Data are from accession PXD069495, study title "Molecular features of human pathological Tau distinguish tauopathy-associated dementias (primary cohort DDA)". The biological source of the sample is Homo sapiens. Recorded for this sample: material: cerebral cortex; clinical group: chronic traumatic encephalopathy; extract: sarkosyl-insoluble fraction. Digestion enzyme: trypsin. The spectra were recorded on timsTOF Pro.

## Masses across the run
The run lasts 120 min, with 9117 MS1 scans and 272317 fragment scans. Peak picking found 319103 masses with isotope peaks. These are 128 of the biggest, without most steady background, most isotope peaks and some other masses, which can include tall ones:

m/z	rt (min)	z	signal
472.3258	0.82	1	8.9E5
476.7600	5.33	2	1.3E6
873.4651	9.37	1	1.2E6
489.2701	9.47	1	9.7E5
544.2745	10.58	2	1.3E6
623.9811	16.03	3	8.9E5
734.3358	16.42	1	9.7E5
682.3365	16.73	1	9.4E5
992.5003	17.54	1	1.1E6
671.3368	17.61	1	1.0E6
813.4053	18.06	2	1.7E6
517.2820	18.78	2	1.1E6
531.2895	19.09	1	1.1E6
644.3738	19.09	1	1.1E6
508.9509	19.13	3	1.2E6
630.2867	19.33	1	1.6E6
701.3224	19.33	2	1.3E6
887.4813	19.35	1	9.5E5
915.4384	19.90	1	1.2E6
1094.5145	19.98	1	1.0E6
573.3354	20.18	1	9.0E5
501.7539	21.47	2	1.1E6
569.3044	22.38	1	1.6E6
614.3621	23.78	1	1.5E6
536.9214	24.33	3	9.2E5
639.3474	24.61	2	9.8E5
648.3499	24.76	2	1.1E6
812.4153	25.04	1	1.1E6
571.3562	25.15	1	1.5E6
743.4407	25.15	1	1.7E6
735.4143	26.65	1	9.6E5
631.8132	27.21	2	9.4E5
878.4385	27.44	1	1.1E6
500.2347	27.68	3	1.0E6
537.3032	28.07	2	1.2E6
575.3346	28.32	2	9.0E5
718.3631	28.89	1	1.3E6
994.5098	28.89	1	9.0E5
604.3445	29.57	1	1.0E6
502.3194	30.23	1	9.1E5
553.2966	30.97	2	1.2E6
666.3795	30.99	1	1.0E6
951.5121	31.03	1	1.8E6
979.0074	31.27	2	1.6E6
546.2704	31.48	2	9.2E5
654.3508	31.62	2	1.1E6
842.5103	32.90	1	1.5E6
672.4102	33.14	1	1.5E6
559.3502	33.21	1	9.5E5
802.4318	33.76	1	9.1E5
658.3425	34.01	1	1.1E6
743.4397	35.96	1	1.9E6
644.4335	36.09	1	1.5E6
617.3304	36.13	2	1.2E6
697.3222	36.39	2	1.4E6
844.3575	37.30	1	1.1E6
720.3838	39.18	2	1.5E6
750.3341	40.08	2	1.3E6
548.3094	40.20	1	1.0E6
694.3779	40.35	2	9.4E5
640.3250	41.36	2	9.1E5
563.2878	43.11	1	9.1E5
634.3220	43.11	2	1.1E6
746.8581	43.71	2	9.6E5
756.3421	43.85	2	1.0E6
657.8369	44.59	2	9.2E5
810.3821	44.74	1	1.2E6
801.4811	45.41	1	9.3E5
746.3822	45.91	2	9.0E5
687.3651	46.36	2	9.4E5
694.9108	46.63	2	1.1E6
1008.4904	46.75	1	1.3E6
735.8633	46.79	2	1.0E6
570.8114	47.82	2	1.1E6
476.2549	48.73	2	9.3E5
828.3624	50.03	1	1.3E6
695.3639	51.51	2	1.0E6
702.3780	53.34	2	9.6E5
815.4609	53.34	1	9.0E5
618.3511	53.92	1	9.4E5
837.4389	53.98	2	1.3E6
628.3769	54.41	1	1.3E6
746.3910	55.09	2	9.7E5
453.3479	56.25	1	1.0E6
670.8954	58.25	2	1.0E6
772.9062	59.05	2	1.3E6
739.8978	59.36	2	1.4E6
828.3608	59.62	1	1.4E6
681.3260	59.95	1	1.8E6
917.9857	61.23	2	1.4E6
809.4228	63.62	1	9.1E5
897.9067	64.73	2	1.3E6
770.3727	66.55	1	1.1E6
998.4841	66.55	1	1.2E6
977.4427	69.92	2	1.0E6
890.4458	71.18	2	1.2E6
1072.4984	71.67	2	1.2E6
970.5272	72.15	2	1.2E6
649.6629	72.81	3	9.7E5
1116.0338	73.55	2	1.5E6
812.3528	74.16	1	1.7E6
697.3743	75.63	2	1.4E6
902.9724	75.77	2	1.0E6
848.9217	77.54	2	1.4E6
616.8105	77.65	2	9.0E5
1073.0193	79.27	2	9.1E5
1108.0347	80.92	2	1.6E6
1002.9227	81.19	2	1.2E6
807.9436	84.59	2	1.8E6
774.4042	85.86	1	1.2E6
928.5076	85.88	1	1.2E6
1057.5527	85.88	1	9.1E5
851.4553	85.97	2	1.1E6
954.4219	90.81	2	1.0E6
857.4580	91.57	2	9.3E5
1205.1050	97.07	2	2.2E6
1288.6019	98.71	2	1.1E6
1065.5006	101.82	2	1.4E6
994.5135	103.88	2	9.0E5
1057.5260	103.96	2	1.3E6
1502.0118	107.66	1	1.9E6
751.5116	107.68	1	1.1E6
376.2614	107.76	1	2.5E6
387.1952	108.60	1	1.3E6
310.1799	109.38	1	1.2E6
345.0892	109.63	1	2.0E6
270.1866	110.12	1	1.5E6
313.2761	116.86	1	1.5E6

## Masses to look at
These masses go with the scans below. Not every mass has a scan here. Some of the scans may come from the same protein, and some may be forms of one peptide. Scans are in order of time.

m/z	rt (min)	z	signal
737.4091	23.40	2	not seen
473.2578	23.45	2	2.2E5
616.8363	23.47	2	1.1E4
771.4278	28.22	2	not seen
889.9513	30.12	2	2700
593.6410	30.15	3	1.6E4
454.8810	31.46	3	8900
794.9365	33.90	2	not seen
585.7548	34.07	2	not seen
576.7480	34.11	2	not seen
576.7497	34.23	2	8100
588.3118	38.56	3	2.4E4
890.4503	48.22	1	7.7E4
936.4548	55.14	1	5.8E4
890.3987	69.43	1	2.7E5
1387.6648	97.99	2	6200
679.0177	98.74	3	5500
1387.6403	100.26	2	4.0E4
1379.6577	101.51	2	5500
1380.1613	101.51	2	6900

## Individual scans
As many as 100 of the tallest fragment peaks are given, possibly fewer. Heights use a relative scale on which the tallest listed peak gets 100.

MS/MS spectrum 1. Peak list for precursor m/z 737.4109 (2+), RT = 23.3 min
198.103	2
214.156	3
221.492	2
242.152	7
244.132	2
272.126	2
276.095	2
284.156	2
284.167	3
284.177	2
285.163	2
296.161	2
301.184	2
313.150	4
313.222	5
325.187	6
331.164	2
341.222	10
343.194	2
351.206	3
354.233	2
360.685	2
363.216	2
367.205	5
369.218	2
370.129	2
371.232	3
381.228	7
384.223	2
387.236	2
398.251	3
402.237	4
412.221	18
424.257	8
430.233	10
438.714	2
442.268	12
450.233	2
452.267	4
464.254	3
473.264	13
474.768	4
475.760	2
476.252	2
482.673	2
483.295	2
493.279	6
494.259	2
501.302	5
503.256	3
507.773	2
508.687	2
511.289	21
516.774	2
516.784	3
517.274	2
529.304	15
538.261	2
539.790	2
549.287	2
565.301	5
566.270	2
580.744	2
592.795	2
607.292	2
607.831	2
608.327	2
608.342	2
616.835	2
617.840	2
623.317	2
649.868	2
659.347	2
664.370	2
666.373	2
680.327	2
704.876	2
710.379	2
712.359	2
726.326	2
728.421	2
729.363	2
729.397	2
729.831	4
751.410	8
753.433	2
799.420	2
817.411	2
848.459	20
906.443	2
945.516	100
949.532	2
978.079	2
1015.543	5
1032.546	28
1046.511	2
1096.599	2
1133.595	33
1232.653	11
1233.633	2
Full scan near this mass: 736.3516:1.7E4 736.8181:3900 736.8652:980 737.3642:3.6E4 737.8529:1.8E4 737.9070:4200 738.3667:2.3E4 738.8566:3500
Rank 1: AAVVTSPPPTTAPHK (99%)
Ions assigned: 214.156 is a3 | 242.152 is b3 | 284.167 is y2 | 296.161 is int PPT | 313.222 is a4 | 341.222 is b4 | 363.216 is y3-H2O | 367.205 is y7-H2O^2 | 371.232 is int AVVT | 381.228 is y3 | 424.257 is b5-H2O | 442.268 is b5 | 452.267 is y4 | 464.254 is y9-H2O^2 | 473.264 is y9^2 | 494.259 is int PPPTT | 501.302 is a6 | 507.773 is y10-H2O^2 | 511.289 is b6-H2O | 516.774 is y10^2 | 517.274 is y10^2 isotope | 529.304 is b6 | 565.301 is int PPPTTA | 607.831 is y12-H2O^2 | 608.327 is y12-NH3^2 | 608.342 is b7-H2O | 616.835 is y12^2 | 666.373 is y13^2 | 751.410 is y7 | 848.459 is y8 | 945.516 is y9 | 1032.546 is y10 | 1133.595 is y11 | 1232.653 is y12

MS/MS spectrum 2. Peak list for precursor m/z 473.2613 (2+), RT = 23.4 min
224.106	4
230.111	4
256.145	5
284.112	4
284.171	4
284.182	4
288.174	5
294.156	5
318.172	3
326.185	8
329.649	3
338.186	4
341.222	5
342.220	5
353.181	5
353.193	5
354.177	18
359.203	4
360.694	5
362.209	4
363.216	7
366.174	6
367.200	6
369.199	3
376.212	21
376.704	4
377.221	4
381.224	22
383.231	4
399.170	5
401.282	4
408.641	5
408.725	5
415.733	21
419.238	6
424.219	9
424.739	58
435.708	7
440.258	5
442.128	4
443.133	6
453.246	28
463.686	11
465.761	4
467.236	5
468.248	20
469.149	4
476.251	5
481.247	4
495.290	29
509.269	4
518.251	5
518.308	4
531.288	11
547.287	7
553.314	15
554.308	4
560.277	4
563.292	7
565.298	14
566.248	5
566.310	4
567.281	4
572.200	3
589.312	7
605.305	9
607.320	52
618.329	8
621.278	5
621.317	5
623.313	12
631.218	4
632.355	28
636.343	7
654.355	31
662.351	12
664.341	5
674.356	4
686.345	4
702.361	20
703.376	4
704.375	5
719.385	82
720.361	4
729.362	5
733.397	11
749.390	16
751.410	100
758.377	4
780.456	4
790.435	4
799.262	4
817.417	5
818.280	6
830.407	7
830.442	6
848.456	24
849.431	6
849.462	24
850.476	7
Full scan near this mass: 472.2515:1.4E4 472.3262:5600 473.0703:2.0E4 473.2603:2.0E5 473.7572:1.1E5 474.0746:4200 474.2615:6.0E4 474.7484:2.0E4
Against scan 1, the neutral mass is about 528.30 Da lighter. Shared peaks include that scan's y2, y3, y7 and y8.
Rank 1: PPPTTAPHK (99%)
Ions assigned: 284.171 is y2 | 363.216 is y3-H2O | 367.200 is y7-H2O^2 | 376.212 is y7^2 | 381.224 is y3 | 415.733 is y8-H2O^2 | 424.739 is y8^2 | 468.248 is int PPTTA | 476.251 is b5-H2O | 547.287 is b6-H2O | 553.314 is y5 | 565.298 is b6 | 605.305 is int PTTAPH | 636.343 is y6-H2O | 654.355 is y6 | 662.351 is b7 | 733.397 is y7-H2O | 751.410 is y7 | 830.442 is y8-H2O | 848.456 is y8 | 849.462 is y8 isotope

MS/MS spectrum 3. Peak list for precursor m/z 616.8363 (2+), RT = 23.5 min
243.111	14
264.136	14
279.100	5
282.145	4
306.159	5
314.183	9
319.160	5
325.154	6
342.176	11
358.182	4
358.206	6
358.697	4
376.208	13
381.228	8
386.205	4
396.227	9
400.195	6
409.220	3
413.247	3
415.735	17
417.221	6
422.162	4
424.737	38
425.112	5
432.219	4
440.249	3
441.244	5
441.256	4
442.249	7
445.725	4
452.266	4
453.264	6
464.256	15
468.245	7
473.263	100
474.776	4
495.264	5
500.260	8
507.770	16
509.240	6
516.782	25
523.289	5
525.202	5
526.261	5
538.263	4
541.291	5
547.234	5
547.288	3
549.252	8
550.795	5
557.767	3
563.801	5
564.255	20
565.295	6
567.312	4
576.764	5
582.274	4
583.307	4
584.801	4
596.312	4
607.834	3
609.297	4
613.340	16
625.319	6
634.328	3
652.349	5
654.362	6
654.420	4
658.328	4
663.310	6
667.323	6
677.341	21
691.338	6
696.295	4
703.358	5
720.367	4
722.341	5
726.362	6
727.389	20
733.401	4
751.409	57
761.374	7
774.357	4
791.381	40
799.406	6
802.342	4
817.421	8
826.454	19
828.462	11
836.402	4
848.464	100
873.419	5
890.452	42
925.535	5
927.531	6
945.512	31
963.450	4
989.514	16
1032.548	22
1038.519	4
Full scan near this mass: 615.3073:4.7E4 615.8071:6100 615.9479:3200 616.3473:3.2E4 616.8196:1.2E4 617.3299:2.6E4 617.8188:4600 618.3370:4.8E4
Compared with scan 1, this peptide measures about 241.15 Da lighter. Recurring here: that scan's y3, y4, y7, y8, y9, y9^2, y10 and y10^2.
Rank 1: VTSPPPTTAPHK (99%)
Ions assigned: 264.136 is int SPP-H2O | 282.145 is int SPP | 306.159 is int APH | 376.208 is y7^2 | 381.228 is y3 | 415.735 is y8-H2O^2 | 424.737 is y8^2 | 452.266 is y4 | 464.256 is b5-H2O | 468.245 is int PPTTA | 473.263 is y9^2 | 507.770 is y10-H2O^2 | 516.782 is y10^2 | 567.312 is y11^2 | 607.834 is prec-H2O^2 | 654.362 is y6 | 733.401 is y7-H2O | 751.409 is y7 | 848.464 is y8 | 945.512 is y9 | 1032.548 is y10

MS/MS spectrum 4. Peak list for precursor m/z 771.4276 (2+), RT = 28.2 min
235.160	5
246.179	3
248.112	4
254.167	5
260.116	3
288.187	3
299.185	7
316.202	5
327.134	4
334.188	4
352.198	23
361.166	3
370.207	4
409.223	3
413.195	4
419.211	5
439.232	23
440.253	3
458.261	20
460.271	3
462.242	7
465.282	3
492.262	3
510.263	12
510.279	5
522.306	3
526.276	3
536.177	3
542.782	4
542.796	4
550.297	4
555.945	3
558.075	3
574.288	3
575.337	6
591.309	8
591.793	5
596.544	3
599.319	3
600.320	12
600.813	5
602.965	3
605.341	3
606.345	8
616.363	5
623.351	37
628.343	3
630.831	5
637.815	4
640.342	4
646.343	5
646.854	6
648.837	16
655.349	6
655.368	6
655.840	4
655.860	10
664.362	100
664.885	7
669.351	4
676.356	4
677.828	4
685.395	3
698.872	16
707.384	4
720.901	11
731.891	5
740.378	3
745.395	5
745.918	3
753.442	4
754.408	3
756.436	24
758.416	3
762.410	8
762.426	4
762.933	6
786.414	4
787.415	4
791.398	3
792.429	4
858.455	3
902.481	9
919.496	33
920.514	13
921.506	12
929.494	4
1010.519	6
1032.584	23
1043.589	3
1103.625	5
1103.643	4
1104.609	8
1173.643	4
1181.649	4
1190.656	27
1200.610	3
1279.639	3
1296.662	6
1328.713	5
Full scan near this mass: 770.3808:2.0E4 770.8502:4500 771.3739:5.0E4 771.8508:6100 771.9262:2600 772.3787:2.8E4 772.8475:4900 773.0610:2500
Rank 1: TLHSAIYAARPDVK (99%)
Ions assigned: 246.179 is y2 | 299.185 is int AAR | 334.188 is b3-H2O | 352.198 is b3 | 370.207 is y7-NH3^2 | 439.232 is b4 | 440.253 is y4-H2O | 458.261 is y4 | 462.242 is int YAAR | 492.262 is b5-H2O | 510.263 is b5 | 542.796 is b10^2 | 605.341 is b6-H2O | 623.351 is b6 | 648.837 is b12^2 | 655.349 is y12-H2O^2 | 655.840 is y12-NH3^2 | 664.362 is y12^2 | 685.395 is y6 | 720.901 is y13^2 | 756.436 is y7 | 758.416 is a7 | 762.426 is prec-H2O^2 | 762.933 is prec-H2O^2 isotope | 786.414 is b7 | 902.481 is y8-NH3 | 919.496 is y8 | 1032.584 is y9 | 1103.625 is y10 | 1173.643 is y11-NH3 | 1181.649 is b11 | 1190.656 is y11 | 1279.639 is b12-NH3 | 1296.662 is b12

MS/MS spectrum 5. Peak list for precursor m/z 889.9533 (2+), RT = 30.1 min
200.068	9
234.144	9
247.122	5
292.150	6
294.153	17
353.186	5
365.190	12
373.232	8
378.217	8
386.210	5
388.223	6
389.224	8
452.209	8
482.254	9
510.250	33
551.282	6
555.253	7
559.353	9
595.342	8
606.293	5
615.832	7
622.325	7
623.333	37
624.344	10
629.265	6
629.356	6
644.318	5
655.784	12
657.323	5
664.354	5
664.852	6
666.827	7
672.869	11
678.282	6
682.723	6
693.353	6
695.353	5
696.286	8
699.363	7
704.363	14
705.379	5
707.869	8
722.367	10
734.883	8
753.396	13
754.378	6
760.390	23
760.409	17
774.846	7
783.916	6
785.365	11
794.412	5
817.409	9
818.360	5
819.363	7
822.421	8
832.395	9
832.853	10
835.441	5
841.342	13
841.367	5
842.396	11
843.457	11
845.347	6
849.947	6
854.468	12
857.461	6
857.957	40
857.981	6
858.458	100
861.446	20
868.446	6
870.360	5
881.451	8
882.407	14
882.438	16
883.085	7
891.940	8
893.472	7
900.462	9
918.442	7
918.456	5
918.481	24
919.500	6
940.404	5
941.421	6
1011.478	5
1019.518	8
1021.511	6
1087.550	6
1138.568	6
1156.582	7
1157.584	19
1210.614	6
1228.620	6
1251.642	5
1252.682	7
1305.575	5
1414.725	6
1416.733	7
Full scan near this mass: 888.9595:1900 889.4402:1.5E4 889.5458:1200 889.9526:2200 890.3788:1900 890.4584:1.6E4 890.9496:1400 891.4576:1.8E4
Rank 1: C(+71.04)VVHIHTPAGAAVSAM(+15.99)K (99%)
Ions assigned: 294.153 is y2 | 365.190 is y3 | 452.209 is y4 | 482.254 is a4 | 510.250 is b4 | 551.282 is y5 | 595.342 is a5 | 622.325 is y6 | 623.333 is b5 | 664.354 is b13^2 | 664.852 is b13^2 isotope | 693.353 is y7 | 695.353 is y14-NH3^2 | 707.869 is b14^2 | 753.396 is y15^2 | 760.390 is b6 | 794.412 is y16-NH3^2 | 854.468 is y10-CH4SO | 857.957 is prec-CH4SO^2 | 861.446 is b7 | 881.451 is prec-NH3^2 | 900.462 is y10-H2O | 918.481 is y10 | 1019.518 is y11 | 1138.568 is y12-H2O | 1156.582 is y12 | 1157.584 is b11 | 1210.614 is b12-H2O | 1228.620 is b12 | 1251.642 is y13-H2O | 1414.725 is b14

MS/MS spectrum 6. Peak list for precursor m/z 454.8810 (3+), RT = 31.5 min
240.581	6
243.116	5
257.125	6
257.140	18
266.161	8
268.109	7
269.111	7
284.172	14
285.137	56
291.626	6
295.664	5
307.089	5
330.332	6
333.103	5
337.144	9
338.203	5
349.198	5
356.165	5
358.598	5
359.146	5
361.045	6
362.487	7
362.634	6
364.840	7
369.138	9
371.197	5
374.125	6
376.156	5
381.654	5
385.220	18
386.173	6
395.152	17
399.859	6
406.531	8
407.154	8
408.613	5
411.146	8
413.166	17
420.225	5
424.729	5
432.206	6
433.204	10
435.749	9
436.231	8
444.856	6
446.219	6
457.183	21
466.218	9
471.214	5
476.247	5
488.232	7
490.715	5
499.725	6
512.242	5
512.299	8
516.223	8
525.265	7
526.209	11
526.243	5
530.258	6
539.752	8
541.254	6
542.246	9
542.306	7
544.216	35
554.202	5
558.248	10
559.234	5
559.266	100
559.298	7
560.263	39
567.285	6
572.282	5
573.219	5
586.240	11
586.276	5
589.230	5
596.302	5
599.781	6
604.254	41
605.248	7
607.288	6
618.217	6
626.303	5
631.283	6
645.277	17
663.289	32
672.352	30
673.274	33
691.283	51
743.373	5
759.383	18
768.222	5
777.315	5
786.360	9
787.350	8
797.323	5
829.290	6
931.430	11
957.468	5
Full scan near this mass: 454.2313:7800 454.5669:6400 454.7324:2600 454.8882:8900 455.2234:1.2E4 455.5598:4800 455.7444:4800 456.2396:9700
Rank 1: FHFGDSLC(+71.04)THK (99%)
Ions assigned: 257.140 is a2 | 266.161 is y2-H2O | 284.172 is y2 | 285.137 is b2 | 337.144 is b6-H2O^2 | 385.220 is y3 | 407.154 is int FGDS | 432.206 is b3 | 457.183 is int HFGD | 466.218 is y8^2 | 471.214 is b4-H2O | 526.243 is int LC(+71.04)TH | 539.752 is y9^2 | 541.254 is y4-H2O | 542.246 is y4-NH3 | 559.266 is y4 | 586.240 is b5-H2O | 604.254 is b5 | 663.289 is a6 | 672.352 is y5 | 673.274 is b6-H2O | 691.283 is b6 | 759.383 is y6 | 786.360 is b7-H2O | 931.430 is y8

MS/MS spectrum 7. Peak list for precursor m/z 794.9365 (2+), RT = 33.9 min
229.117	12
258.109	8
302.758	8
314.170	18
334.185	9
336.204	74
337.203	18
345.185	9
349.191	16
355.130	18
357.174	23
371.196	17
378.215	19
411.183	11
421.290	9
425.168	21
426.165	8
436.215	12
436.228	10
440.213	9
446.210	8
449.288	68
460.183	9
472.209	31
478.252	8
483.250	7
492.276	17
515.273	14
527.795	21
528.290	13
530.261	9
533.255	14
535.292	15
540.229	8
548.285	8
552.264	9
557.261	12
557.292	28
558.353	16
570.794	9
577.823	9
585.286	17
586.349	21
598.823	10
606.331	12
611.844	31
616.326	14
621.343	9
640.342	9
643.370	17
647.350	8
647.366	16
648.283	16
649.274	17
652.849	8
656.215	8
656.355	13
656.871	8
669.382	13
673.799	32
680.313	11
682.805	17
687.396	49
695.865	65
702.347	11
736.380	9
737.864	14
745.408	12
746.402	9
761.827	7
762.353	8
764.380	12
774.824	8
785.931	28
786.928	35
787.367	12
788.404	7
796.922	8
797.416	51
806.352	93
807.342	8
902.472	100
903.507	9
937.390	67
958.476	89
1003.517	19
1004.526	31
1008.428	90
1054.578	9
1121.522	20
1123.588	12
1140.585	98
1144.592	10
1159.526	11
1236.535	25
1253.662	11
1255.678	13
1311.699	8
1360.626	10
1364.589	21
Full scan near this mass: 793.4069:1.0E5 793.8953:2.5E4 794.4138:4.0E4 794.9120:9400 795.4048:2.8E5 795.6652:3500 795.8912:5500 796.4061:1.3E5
Rank 1: VVHIHTPAGAAVSAMK (99%)
Ions assigned: 336.204 is b3 | 349.191 is y3 | 421.290 is a4 | 436.228 is y4 | 449.288 is b4 | 492.276 is b10^2 | 527.795 is b11^2 | 535.292 is y5 | 558.353 is a5 | 570.794 is y12^2 | 586.349 is b5 | 606.331 is y6 | 611.844 is b13-H2O^2 | 647.350 is b14-H2O^2 | 656.355 is b14^2 | 669.382 is b6-H2O | 687.396 is b6 | 695.865 is y14^2 | 745.408 is y15^2 | 785.931 is prec-H2O^2 | 788.404 is y9-NH3 | 902.472 is y10 | 1003.517 is y11 | 1054.578 is b11 | 1140.585 is y12 | 1253.662 is y13 | 1311.699 is b14

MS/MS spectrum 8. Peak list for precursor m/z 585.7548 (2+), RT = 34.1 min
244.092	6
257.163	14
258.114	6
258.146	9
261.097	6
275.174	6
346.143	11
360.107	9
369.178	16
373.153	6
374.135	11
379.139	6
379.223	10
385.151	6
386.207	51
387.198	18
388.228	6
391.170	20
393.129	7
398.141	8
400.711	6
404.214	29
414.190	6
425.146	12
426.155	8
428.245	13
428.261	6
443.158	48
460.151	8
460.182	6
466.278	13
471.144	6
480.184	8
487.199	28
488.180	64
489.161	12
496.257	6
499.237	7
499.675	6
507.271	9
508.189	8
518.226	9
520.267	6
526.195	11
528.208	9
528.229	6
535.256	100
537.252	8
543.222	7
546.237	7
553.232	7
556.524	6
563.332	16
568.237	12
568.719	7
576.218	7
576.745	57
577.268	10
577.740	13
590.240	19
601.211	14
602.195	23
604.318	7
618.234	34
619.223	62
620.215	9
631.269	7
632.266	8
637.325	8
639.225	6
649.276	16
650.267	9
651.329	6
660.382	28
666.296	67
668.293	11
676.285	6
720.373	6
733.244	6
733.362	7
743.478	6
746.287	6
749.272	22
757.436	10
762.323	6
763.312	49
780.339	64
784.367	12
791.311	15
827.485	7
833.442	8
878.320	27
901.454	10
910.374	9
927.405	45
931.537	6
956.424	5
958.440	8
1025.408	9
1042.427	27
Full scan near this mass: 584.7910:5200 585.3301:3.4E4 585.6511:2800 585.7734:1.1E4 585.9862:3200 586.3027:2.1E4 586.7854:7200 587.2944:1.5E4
Rank 1: QDFNMMEQK (99%)
Ions assigned: 244.092 is b2 | 258.146 is y2-NH3 | 275.174 is y2 | 373.153 is b3-H2O | 374.135 is b3-NH3 | 386.207 is y3-H2O | 404.214 is y3 | 487.199 is b4-H2O | 488.180 is b4-NH3 | 508.189 is int DFNM | 518.226 is y4-NH3 | 535.256 is y4 | 576.745 is prec-H2O^2 | 618.234 is b5-H2O | 619.223 is b5-NH3 | 649.276 is y5-NH3 | 666.296 is y5 | 749.272 is b6-H2O | 762.323 is y6-H2O | 763.312 is y6-NH3 | 780.339 is y6 | 878.320 is b7-H2O | 910.374 is y7-NH3 | 927.405 is y7 | 1025.408 is y8-NH3 | 1042.427 is y8
Apparently also in the isolation window: AGHLAGPEPAPPPPPPPR, charge 3, m/z 585.65; its peaks: 466.278 is y4 | 507.271 is b6 | 563.332 is y5 | 604.318 is b7 | 660.382 is y6 | 733.362 is b8 | 757.436 is y7 | 901.454 is b10

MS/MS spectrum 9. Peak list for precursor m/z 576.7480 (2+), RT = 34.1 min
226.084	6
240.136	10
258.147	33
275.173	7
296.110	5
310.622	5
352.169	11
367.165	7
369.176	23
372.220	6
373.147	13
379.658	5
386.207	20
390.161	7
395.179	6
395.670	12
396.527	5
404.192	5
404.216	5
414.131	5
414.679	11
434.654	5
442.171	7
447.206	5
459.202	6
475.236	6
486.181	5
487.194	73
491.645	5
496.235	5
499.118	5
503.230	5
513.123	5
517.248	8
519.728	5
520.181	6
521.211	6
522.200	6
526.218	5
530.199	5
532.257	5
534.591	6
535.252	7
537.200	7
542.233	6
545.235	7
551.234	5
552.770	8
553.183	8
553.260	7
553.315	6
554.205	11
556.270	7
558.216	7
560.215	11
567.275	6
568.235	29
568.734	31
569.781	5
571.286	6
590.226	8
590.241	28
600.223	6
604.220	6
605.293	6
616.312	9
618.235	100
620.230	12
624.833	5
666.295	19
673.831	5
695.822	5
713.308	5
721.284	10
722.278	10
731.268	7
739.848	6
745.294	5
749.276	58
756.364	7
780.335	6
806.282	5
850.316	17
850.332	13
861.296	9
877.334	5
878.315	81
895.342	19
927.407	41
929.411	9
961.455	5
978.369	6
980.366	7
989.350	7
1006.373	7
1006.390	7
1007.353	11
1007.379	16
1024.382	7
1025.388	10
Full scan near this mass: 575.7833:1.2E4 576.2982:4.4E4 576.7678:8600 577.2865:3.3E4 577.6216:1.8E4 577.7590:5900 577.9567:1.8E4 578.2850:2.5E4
Compared with scan 8, the neutral mass is about 18.01 Da lighter. Recurring here: scan 8's y2, y3, y4, y5, y6 and y7. Moved by the same mass: scan 8's b2 to 226.084.
Rank 1: QD(-18.01)FNMMEQK (90%)
Ions assigned: 226.084 is b2 | 258.147 is y2-NH3 | 275.173 is y2 | 373.147 is b3 | 386.207 is y3-H2O | 404.216 is y3 | 459.202 is a4 | 487.194 is b4 | 517.248 is y4-H2O | 535.252 is y4 | 568.235 is prec-NH3^2 | 568.734 is prec-NH3^2 isotope | 590.241 is a5 | 600.223 is b5-H2O | 618.235 is b5 | 666.295 is y5 | 721.284 is a6 | 731.268 is b6-H2O | 749.276 is b6 | 780.335 is y6 | 861.296 is b7-NH3 | 878.315 is b7 | 927.407 is y7 | 989.350 is b8-NH3 | 1006.373 is b8 | 1007.379 is y8-NH3

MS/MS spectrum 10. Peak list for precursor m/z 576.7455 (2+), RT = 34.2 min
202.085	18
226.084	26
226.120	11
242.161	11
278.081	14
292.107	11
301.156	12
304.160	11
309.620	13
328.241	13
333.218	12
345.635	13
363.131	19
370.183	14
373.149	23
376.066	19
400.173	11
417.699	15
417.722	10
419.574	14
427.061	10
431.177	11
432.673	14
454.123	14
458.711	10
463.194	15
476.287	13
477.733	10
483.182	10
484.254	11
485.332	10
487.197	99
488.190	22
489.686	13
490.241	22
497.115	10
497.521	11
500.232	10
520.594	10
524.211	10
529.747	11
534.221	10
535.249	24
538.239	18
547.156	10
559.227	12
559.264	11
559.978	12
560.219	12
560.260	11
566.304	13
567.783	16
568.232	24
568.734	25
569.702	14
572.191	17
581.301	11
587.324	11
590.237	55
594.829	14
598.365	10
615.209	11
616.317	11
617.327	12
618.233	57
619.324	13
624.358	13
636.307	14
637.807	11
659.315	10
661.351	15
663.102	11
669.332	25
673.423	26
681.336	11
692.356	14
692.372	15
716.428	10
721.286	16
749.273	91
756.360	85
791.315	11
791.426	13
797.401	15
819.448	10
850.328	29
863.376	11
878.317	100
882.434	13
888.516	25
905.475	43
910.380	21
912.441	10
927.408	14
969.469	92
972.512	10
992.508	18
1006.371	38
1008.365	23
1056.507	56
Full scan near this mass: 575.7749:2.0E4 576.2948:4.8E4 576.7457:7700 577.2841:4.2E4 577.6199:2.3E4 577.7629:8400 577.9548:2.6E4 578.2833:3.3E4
Same neutral mass and time as scan 9, whose b3, b4, b5, b6, b7, b8, y4 and y7 recur. So it is probably the same peptide, though this scan can't settle it alone.
Rank 1: no confident match

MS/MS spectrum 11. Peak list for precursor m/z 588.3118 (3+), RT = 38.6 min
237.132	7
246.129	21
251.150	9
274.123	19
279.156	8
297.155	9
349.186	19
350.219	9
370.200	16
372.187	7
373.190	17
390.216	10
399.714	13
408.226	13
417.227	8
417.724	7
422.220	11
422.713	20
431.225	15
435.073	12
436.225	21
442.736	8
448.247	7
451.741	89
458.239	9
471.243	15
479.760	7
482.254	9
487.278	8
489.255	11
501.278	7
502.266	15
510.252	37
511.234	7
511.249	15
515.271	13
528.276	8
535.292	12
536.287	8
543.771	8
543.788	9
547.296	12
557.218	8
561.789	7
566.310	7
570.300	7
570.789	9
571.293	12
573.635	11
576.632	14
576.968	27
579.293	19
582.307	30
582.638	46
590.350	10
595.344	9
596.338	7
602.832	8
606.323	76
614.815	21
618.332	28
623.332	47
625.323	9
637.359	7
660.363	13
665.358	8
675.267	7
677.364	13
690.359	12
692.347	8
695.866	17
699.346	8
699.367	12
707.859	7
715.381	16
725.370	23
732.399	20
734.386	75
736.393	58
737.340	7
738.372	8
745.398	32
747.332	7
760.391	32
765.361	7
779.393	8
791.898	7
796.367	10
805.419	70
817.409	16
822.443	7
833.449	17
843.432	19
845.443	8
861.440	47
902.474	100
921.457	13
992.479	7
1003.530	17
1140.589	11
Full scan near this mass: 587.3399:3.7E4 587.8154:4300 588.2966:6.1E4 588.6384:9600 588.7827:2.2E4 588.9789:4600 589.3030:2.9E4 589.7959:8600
Compared with scan 5, this peptide measures about 15.98 Da lighter. The peaks in common include scan 5's b4, b5, b6, b7 and b14^2. Moved by the same mass: that scan's y4 to 436.225, y5 to 535.292, y7 to 677.364, y11 to 1003.530, y12 to 1140.589.
Rank 1: C(+71.04)VVHIHTPAGAAVSAMK (99%)
Ions assigned: 237.132 is int VH | 246.129 is a2 | 251.150 is int HI | 274.123 is b2 | 297.155 is int PAGA | 349.186 is y3 | 350.219 is int VHI | 373.190 is b3 | 422.220 is b7-H2O^2 | 431.225 is b7^2 | 436.225 is y4 | 442.736 is y10-H2O^2 | 451.741 is y10^2 | 479.760 is b8^2 | 482.254 is a4 | 487.278 is int VHIH | 489.255 is int HIHT | 502.266 is y11^2 | 510.252 is b4 | 515.271 is b9^2 | 535.292 is y5 | 543.788 is b10^2 | 561.789 is y12-H2O^2 | 570.300 is b11-H2O^2 | 570.789 is y12^2 | 571.293 is y12^2 isotope | 579.293 is b11^2 | 582.307 is prec-H2O^3 | 582.638 is prec-NH3^3 | 606.323 is y6 | 614.815 is b12^2 | 618.332 is y13-H2O^2 | 623.332 is b5 | 677.364 is y7 | 695.866 is y14^2 | 707.859 is b14^2 | 732.399 is a6 | 734.386 is y8 | 736.393 is y15-H2O^2 | 745.398 is y15^2 | 760.391 is b6 | 805.419 is y9 | 833.449 is a7 | 843.432 is b7-H2O | 861.440 is b7 | 902.474 is y10 | 1003.530 is y11 | 1140.589 is y12

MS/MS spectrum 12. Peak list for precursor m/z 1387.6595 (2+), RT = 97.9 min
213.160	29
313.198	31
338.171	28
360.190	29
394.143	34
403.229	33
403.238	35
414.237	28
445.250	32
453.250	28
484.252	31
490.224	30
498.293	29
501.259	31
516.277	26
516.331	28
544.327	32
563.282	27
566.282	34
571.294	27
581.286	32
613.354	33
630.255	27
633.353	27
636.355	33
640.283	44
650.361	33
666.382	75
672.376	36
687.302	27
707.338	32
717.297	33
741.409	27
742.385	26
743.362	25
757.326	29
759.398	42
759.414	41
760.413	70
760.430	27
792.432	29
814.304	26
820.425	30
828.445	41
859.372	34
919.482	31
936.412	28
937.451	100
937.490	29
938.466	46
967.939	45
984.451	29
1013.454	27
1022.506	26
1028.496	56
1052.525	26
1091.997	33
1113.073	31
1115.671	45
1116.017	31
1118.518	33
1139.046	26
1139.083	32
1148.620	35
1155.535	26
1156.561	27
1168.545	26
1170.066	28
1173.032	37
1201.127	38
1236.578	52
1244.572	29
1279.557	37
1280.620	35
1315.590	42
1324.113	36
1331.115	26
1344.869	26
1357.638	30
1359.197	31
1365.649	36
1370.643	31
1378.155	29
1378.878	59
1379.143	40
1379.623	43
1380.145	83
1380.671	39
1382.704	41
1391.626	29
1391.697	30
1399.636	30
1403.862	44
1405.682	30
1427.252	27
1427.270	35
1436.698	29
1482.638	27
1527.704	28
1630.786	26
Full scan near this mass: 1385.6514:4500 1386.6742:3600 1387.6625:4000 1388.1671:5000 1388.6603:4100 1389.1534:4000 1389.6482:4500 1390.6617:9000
Rank 1: VSMILQSPAFC(+71.04)EELESM(+15.99)IQEQFK (60%); or something else (40%)
Ions assigned: 544.327 is b5 | 672.376 is b6 | 741.409 is b7-H2O | 742.385 is b7-NH3 | 759.414 is b7 | 792.432 is y6 | 1116.017 is y18^2 | 1155.535 is y9 | 1379.143 is prec-NH3^2 | 1380.671 is y11-NH3

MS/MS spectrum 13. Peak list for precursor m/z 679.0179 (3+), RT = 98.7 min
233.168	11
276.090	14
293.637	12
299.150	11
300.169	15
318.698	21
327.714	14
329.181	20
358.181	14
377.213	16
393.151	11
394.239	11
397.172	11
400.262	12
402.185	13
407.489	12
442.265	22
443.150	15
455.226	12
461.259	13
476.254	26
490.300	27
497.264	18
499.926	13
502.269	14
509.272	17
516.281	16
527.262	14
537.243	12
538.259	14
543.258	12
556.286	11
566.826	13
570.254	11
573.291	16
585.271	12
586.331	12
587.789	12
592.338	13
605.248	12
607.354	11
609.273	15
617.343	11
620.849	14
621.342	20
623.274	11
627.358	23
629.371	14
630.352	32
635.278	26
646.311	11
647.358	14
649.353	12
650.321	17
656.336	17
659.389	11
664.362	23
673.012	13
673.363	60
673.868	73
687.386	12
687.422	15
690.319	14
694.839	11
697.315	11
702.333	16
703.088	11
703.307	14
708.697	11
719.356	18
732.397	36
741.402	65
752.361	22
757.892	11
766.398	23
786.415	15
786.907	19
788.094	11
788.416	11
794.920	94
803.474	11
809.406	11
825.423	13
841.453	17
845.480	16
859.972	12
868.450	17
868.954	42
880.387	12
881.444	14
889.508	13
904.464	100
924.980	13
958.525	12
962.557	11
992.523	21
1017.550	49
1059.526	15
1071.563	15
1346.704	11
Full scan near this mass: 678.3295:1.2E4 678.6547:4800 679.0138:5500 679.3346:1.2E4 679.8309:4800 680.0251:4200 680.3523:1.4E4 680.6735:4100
Rank 1: ADLFGWSQLIYNHITTR (99%)
Ions assigned: 329.181 is int SQL | 377.213 is y3 | 442.265 is int SQLI | 490.300 is y4 | 509.272 is y8^2 | 620.849 is y10-H2O^2 | 621.342 is y10-NH3^2 | 627.358 is y5 | 664.362 is y11-H2O^2 | 673.012 is prec-H2O^3 | 673.363 is y11^2 | 673.868 is y11^2 isotope | 690.319 is b6 | 741.402 is y6 | 757.892 is y12-NH3^2 | 766.398 is y12^2 | 786.415 is y13-NH3^2 | 794.920 is y13^2 | 868.450 is y14^2 | 904.464 is y7 | 924.980 is y15^2 | 1017.550 is y8

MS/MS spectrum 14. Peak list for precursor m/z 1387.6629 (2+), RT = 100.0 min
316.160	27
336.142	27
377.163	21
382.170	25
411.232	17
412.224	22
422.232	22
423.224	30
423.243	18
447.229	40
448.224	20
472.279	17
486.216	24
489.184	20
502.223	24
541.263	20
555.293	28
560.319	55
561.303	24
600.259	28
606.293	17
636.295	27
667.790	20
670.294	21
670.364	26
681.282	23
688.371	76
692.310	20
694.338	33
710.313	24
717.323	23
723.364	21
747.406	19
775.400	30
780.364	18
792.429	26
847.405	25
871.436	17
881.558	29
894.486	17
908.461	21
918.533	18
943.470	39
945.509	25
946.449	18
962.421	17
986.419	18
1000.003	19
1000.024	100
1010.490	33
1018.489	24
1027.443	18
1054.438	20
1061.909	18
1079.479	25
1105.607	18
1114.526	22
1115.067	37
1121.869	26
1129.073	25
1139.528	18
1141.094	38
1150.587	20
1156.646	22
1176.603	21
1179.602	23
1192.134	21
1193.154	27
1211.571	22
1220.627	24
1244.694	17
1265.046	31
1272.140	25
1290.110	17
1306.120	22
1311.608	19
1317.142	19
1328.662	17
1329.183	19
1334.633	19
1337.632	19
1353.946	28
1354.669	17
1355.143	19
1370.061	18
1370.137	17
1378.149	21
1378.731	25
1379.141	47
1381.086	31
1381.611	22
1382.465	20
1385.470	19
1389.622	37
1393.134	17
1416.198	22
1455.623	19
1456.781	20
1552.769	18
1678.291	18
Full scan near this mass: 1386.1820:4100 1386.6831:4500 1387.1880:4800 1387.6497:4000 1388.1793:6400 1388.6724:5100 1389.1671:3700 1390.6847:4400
Rank 1: VSM(+15.99)ILQSPAFC(+71.04)EELESMIQEQFK (90%)
Ions assigned: 422.232 is y3 | 447.229 is b4 | 560.319 is b5 | 670.364 is b6-H2O | 688.371 is b6 | 747.406 is a7 | 775.400 is b7 | 792.429 is y6 | 1010.490 is y8 | 1139.528 is y9 | 1379.141 is prec-NH3^2

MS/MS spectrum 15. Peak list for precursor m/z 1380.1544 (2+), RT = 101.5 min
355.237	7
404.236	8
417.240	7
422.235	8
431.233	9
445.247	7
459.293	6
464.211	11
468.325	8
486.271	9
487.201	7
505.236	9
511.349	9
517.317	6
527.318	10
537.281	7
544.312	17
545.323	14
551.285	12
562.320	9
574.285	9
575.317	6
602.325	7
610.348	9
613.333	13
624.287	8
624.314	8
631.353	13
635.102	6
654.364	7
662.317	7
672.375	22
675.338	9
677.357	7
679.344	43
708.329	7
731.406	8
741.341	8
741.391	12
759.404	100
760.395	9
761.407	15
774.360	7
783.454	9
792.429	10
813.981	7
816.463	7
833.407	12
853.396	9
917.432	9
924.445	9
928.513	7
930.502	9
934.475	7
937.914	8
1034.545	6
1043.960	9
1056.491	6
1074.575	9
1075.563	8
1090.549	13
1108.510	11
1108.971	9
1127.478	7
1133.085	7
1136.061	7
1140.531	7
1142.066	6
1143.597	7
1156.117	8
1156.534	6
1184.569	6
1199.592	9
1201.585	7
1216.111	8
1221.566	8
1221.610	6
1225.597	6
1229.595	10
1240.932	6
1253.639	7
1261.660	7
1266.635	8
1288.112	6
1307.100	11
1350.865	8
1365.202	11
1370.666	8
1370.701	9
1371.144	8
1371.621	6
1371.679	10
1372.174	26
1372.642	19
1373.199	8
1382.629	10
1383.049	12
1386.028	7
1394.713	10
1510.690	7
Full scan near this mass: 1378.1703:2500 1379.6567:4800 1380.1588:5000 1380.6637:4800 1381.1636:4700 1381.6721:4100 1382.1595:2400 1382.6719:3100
Rank 1: VSMILQSPAFC(+71.04)EELESMIQEQFK as its M+1 isotope (40%); or VSMILQSPAFC(+71.04)EELESMIQ(+0.98)EQFK (10%); or something else (50%)
A deamidated peptide is hard to tell from a heavier isotope of the unmodified one.
Ions assigned, taking the likeliest candidate: 355.237 is int ILQ | 422.235 is y3 | 431.233 is b4 | 445.247 is int SMIL | 486.271 is int MILQ | 544.312 is b5 | 551.285 is y4 | 654.364 is b6-H2O | 662.317 is y5-NH3 | 672.375 is b6 | 679.344 is y5 | 741.391 is b7-H2O | 759.404 is b7 | 792.429 is y6 | 1043.960 is y17^2 | 1074.575 is b10 | 1370.666 is prec-H2O^2 | 1371.144 is prec-NH3^2 | 1510.690 is y12

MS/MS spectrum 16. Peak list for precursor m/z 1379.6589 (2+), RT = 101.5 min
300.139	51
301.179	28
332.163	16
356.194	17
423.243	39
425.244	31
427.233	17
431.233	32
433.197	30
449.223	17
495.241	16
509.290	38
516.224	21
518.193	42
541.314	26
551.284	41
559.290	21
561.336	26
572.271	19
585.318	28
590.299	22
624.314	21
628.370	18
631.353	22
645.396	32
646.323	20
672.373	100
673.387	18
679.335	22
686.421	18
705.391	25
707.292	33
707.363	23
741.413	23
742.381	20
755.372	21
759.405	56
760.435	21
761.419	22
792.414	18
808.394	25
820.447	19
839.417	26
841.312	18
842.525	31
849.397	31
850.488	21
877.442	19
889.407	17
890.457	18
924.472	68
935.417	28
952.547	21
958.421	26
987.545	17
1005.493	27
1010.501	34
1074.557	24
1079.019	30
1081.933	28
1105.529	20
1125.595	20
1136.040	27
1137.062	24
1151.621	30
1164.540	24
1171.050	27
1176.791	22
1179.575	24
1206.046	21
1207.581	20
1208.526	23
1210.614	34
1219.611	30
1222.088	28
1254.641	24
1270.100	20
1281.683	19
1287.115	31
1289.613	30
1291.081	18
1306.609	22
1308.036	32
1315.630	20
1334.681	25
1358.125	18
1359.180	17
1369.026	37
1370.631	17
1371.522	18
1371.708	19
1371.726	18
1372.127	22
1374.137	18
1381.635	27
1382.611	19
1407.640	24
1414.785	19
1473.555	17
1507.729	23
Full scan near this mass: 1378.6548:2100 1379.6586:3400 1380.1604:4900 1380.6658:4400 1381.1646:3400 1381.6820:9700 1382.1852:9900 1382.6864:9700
Relative to scan 14, this peptide measures about 16.01 Da lighter. The peaks in common include that scan's y6 and y8. Shifted by that mass: that scan's b4 to 431.233, b6 to 672.373, b7 to 759.405.
Rank 1: VSMILQSPAFC(+71.04)EELESMIQEQFK (90%)
Ions assigned: 300.139 is b3-H2O | 431.233 is b4 | 551.284 is y4 | 672.373 is b6 | 679.335 is y5 | 742.381 is b7-NH3 | 759.405 is b7 | 792.414 is y6 | 839.417 is b8-NH3 | 1010.501 is y8 | 1074.557 is b10 | 1164.540 is y19^2 | 1370.631 is prec-H2O^2

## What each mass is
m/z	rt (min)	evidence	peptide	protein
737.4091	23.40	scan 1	AAVVTSPPPTTAPHK	ADD1
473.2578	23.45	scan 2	PPPTTAPHK	ADD1
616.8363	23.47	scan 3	VTSPPPTTAPHK	ADD1
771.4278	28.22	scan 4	TLHSAIYAARPDVK	ADD1
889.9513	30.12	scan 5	C(+71.04)VVHIHTPAGAAVSAM(+15.99)K	ADD1
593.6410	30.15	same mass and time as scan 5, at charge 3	C(+71.04)VVHIHTPAGAAVSAM(+15.99)K	ADD1
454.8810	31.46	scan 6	FHFGDSLC(+71.04)THK	PMPCB
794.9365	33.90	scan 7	VVHIHTPAGAAVSAMK	ADD1
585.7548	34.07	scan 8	QDFNMMEQK	ADD1
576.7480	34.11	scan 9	QD(-18.01)FNMMEQK	ADD1
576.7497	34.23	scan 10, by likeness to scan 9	QD(-18.01)FNMMEQK	ADD1
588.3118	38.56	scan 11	C(+71.04)VVHIHTPAGAAVSAMK	ADD1
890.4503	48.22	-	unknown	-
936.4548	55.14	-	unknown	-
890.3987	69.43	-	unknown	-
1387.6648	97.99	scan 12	VSMILQSPAFC(+71.04)EELESM(+15.99)IQEQFK (uncertain)	ADD1, if the peptide is right
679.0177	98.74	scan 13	ADLFGWSQLIYNHITTR	ADD1
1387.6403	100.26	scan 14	VSM(+15.99)ILQSPAFC(+71.04)EELESMIQEQFK	ADD1
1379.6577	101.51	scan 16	VSMILQSPAFC(+71.04)EELESMIQEQFK	ADD1
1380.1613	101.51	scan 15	VSMILQSPAFC(+71.04)EELESMIQEQFK as its M+1 isotope (only a guess)	ADD1, if the peptide is right

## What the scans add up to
- Scans 1, 2, 3, 4, 5, 7, 8, 9, 11, 13, 14 and 16: 9 peptides of Alpha-adducin (ADD1, P35611). These scans cover residues 7-21, 47-55, 58-80, 156-172 and 222-252 of its 737 residues. Scans 12 and 15 may belong here too.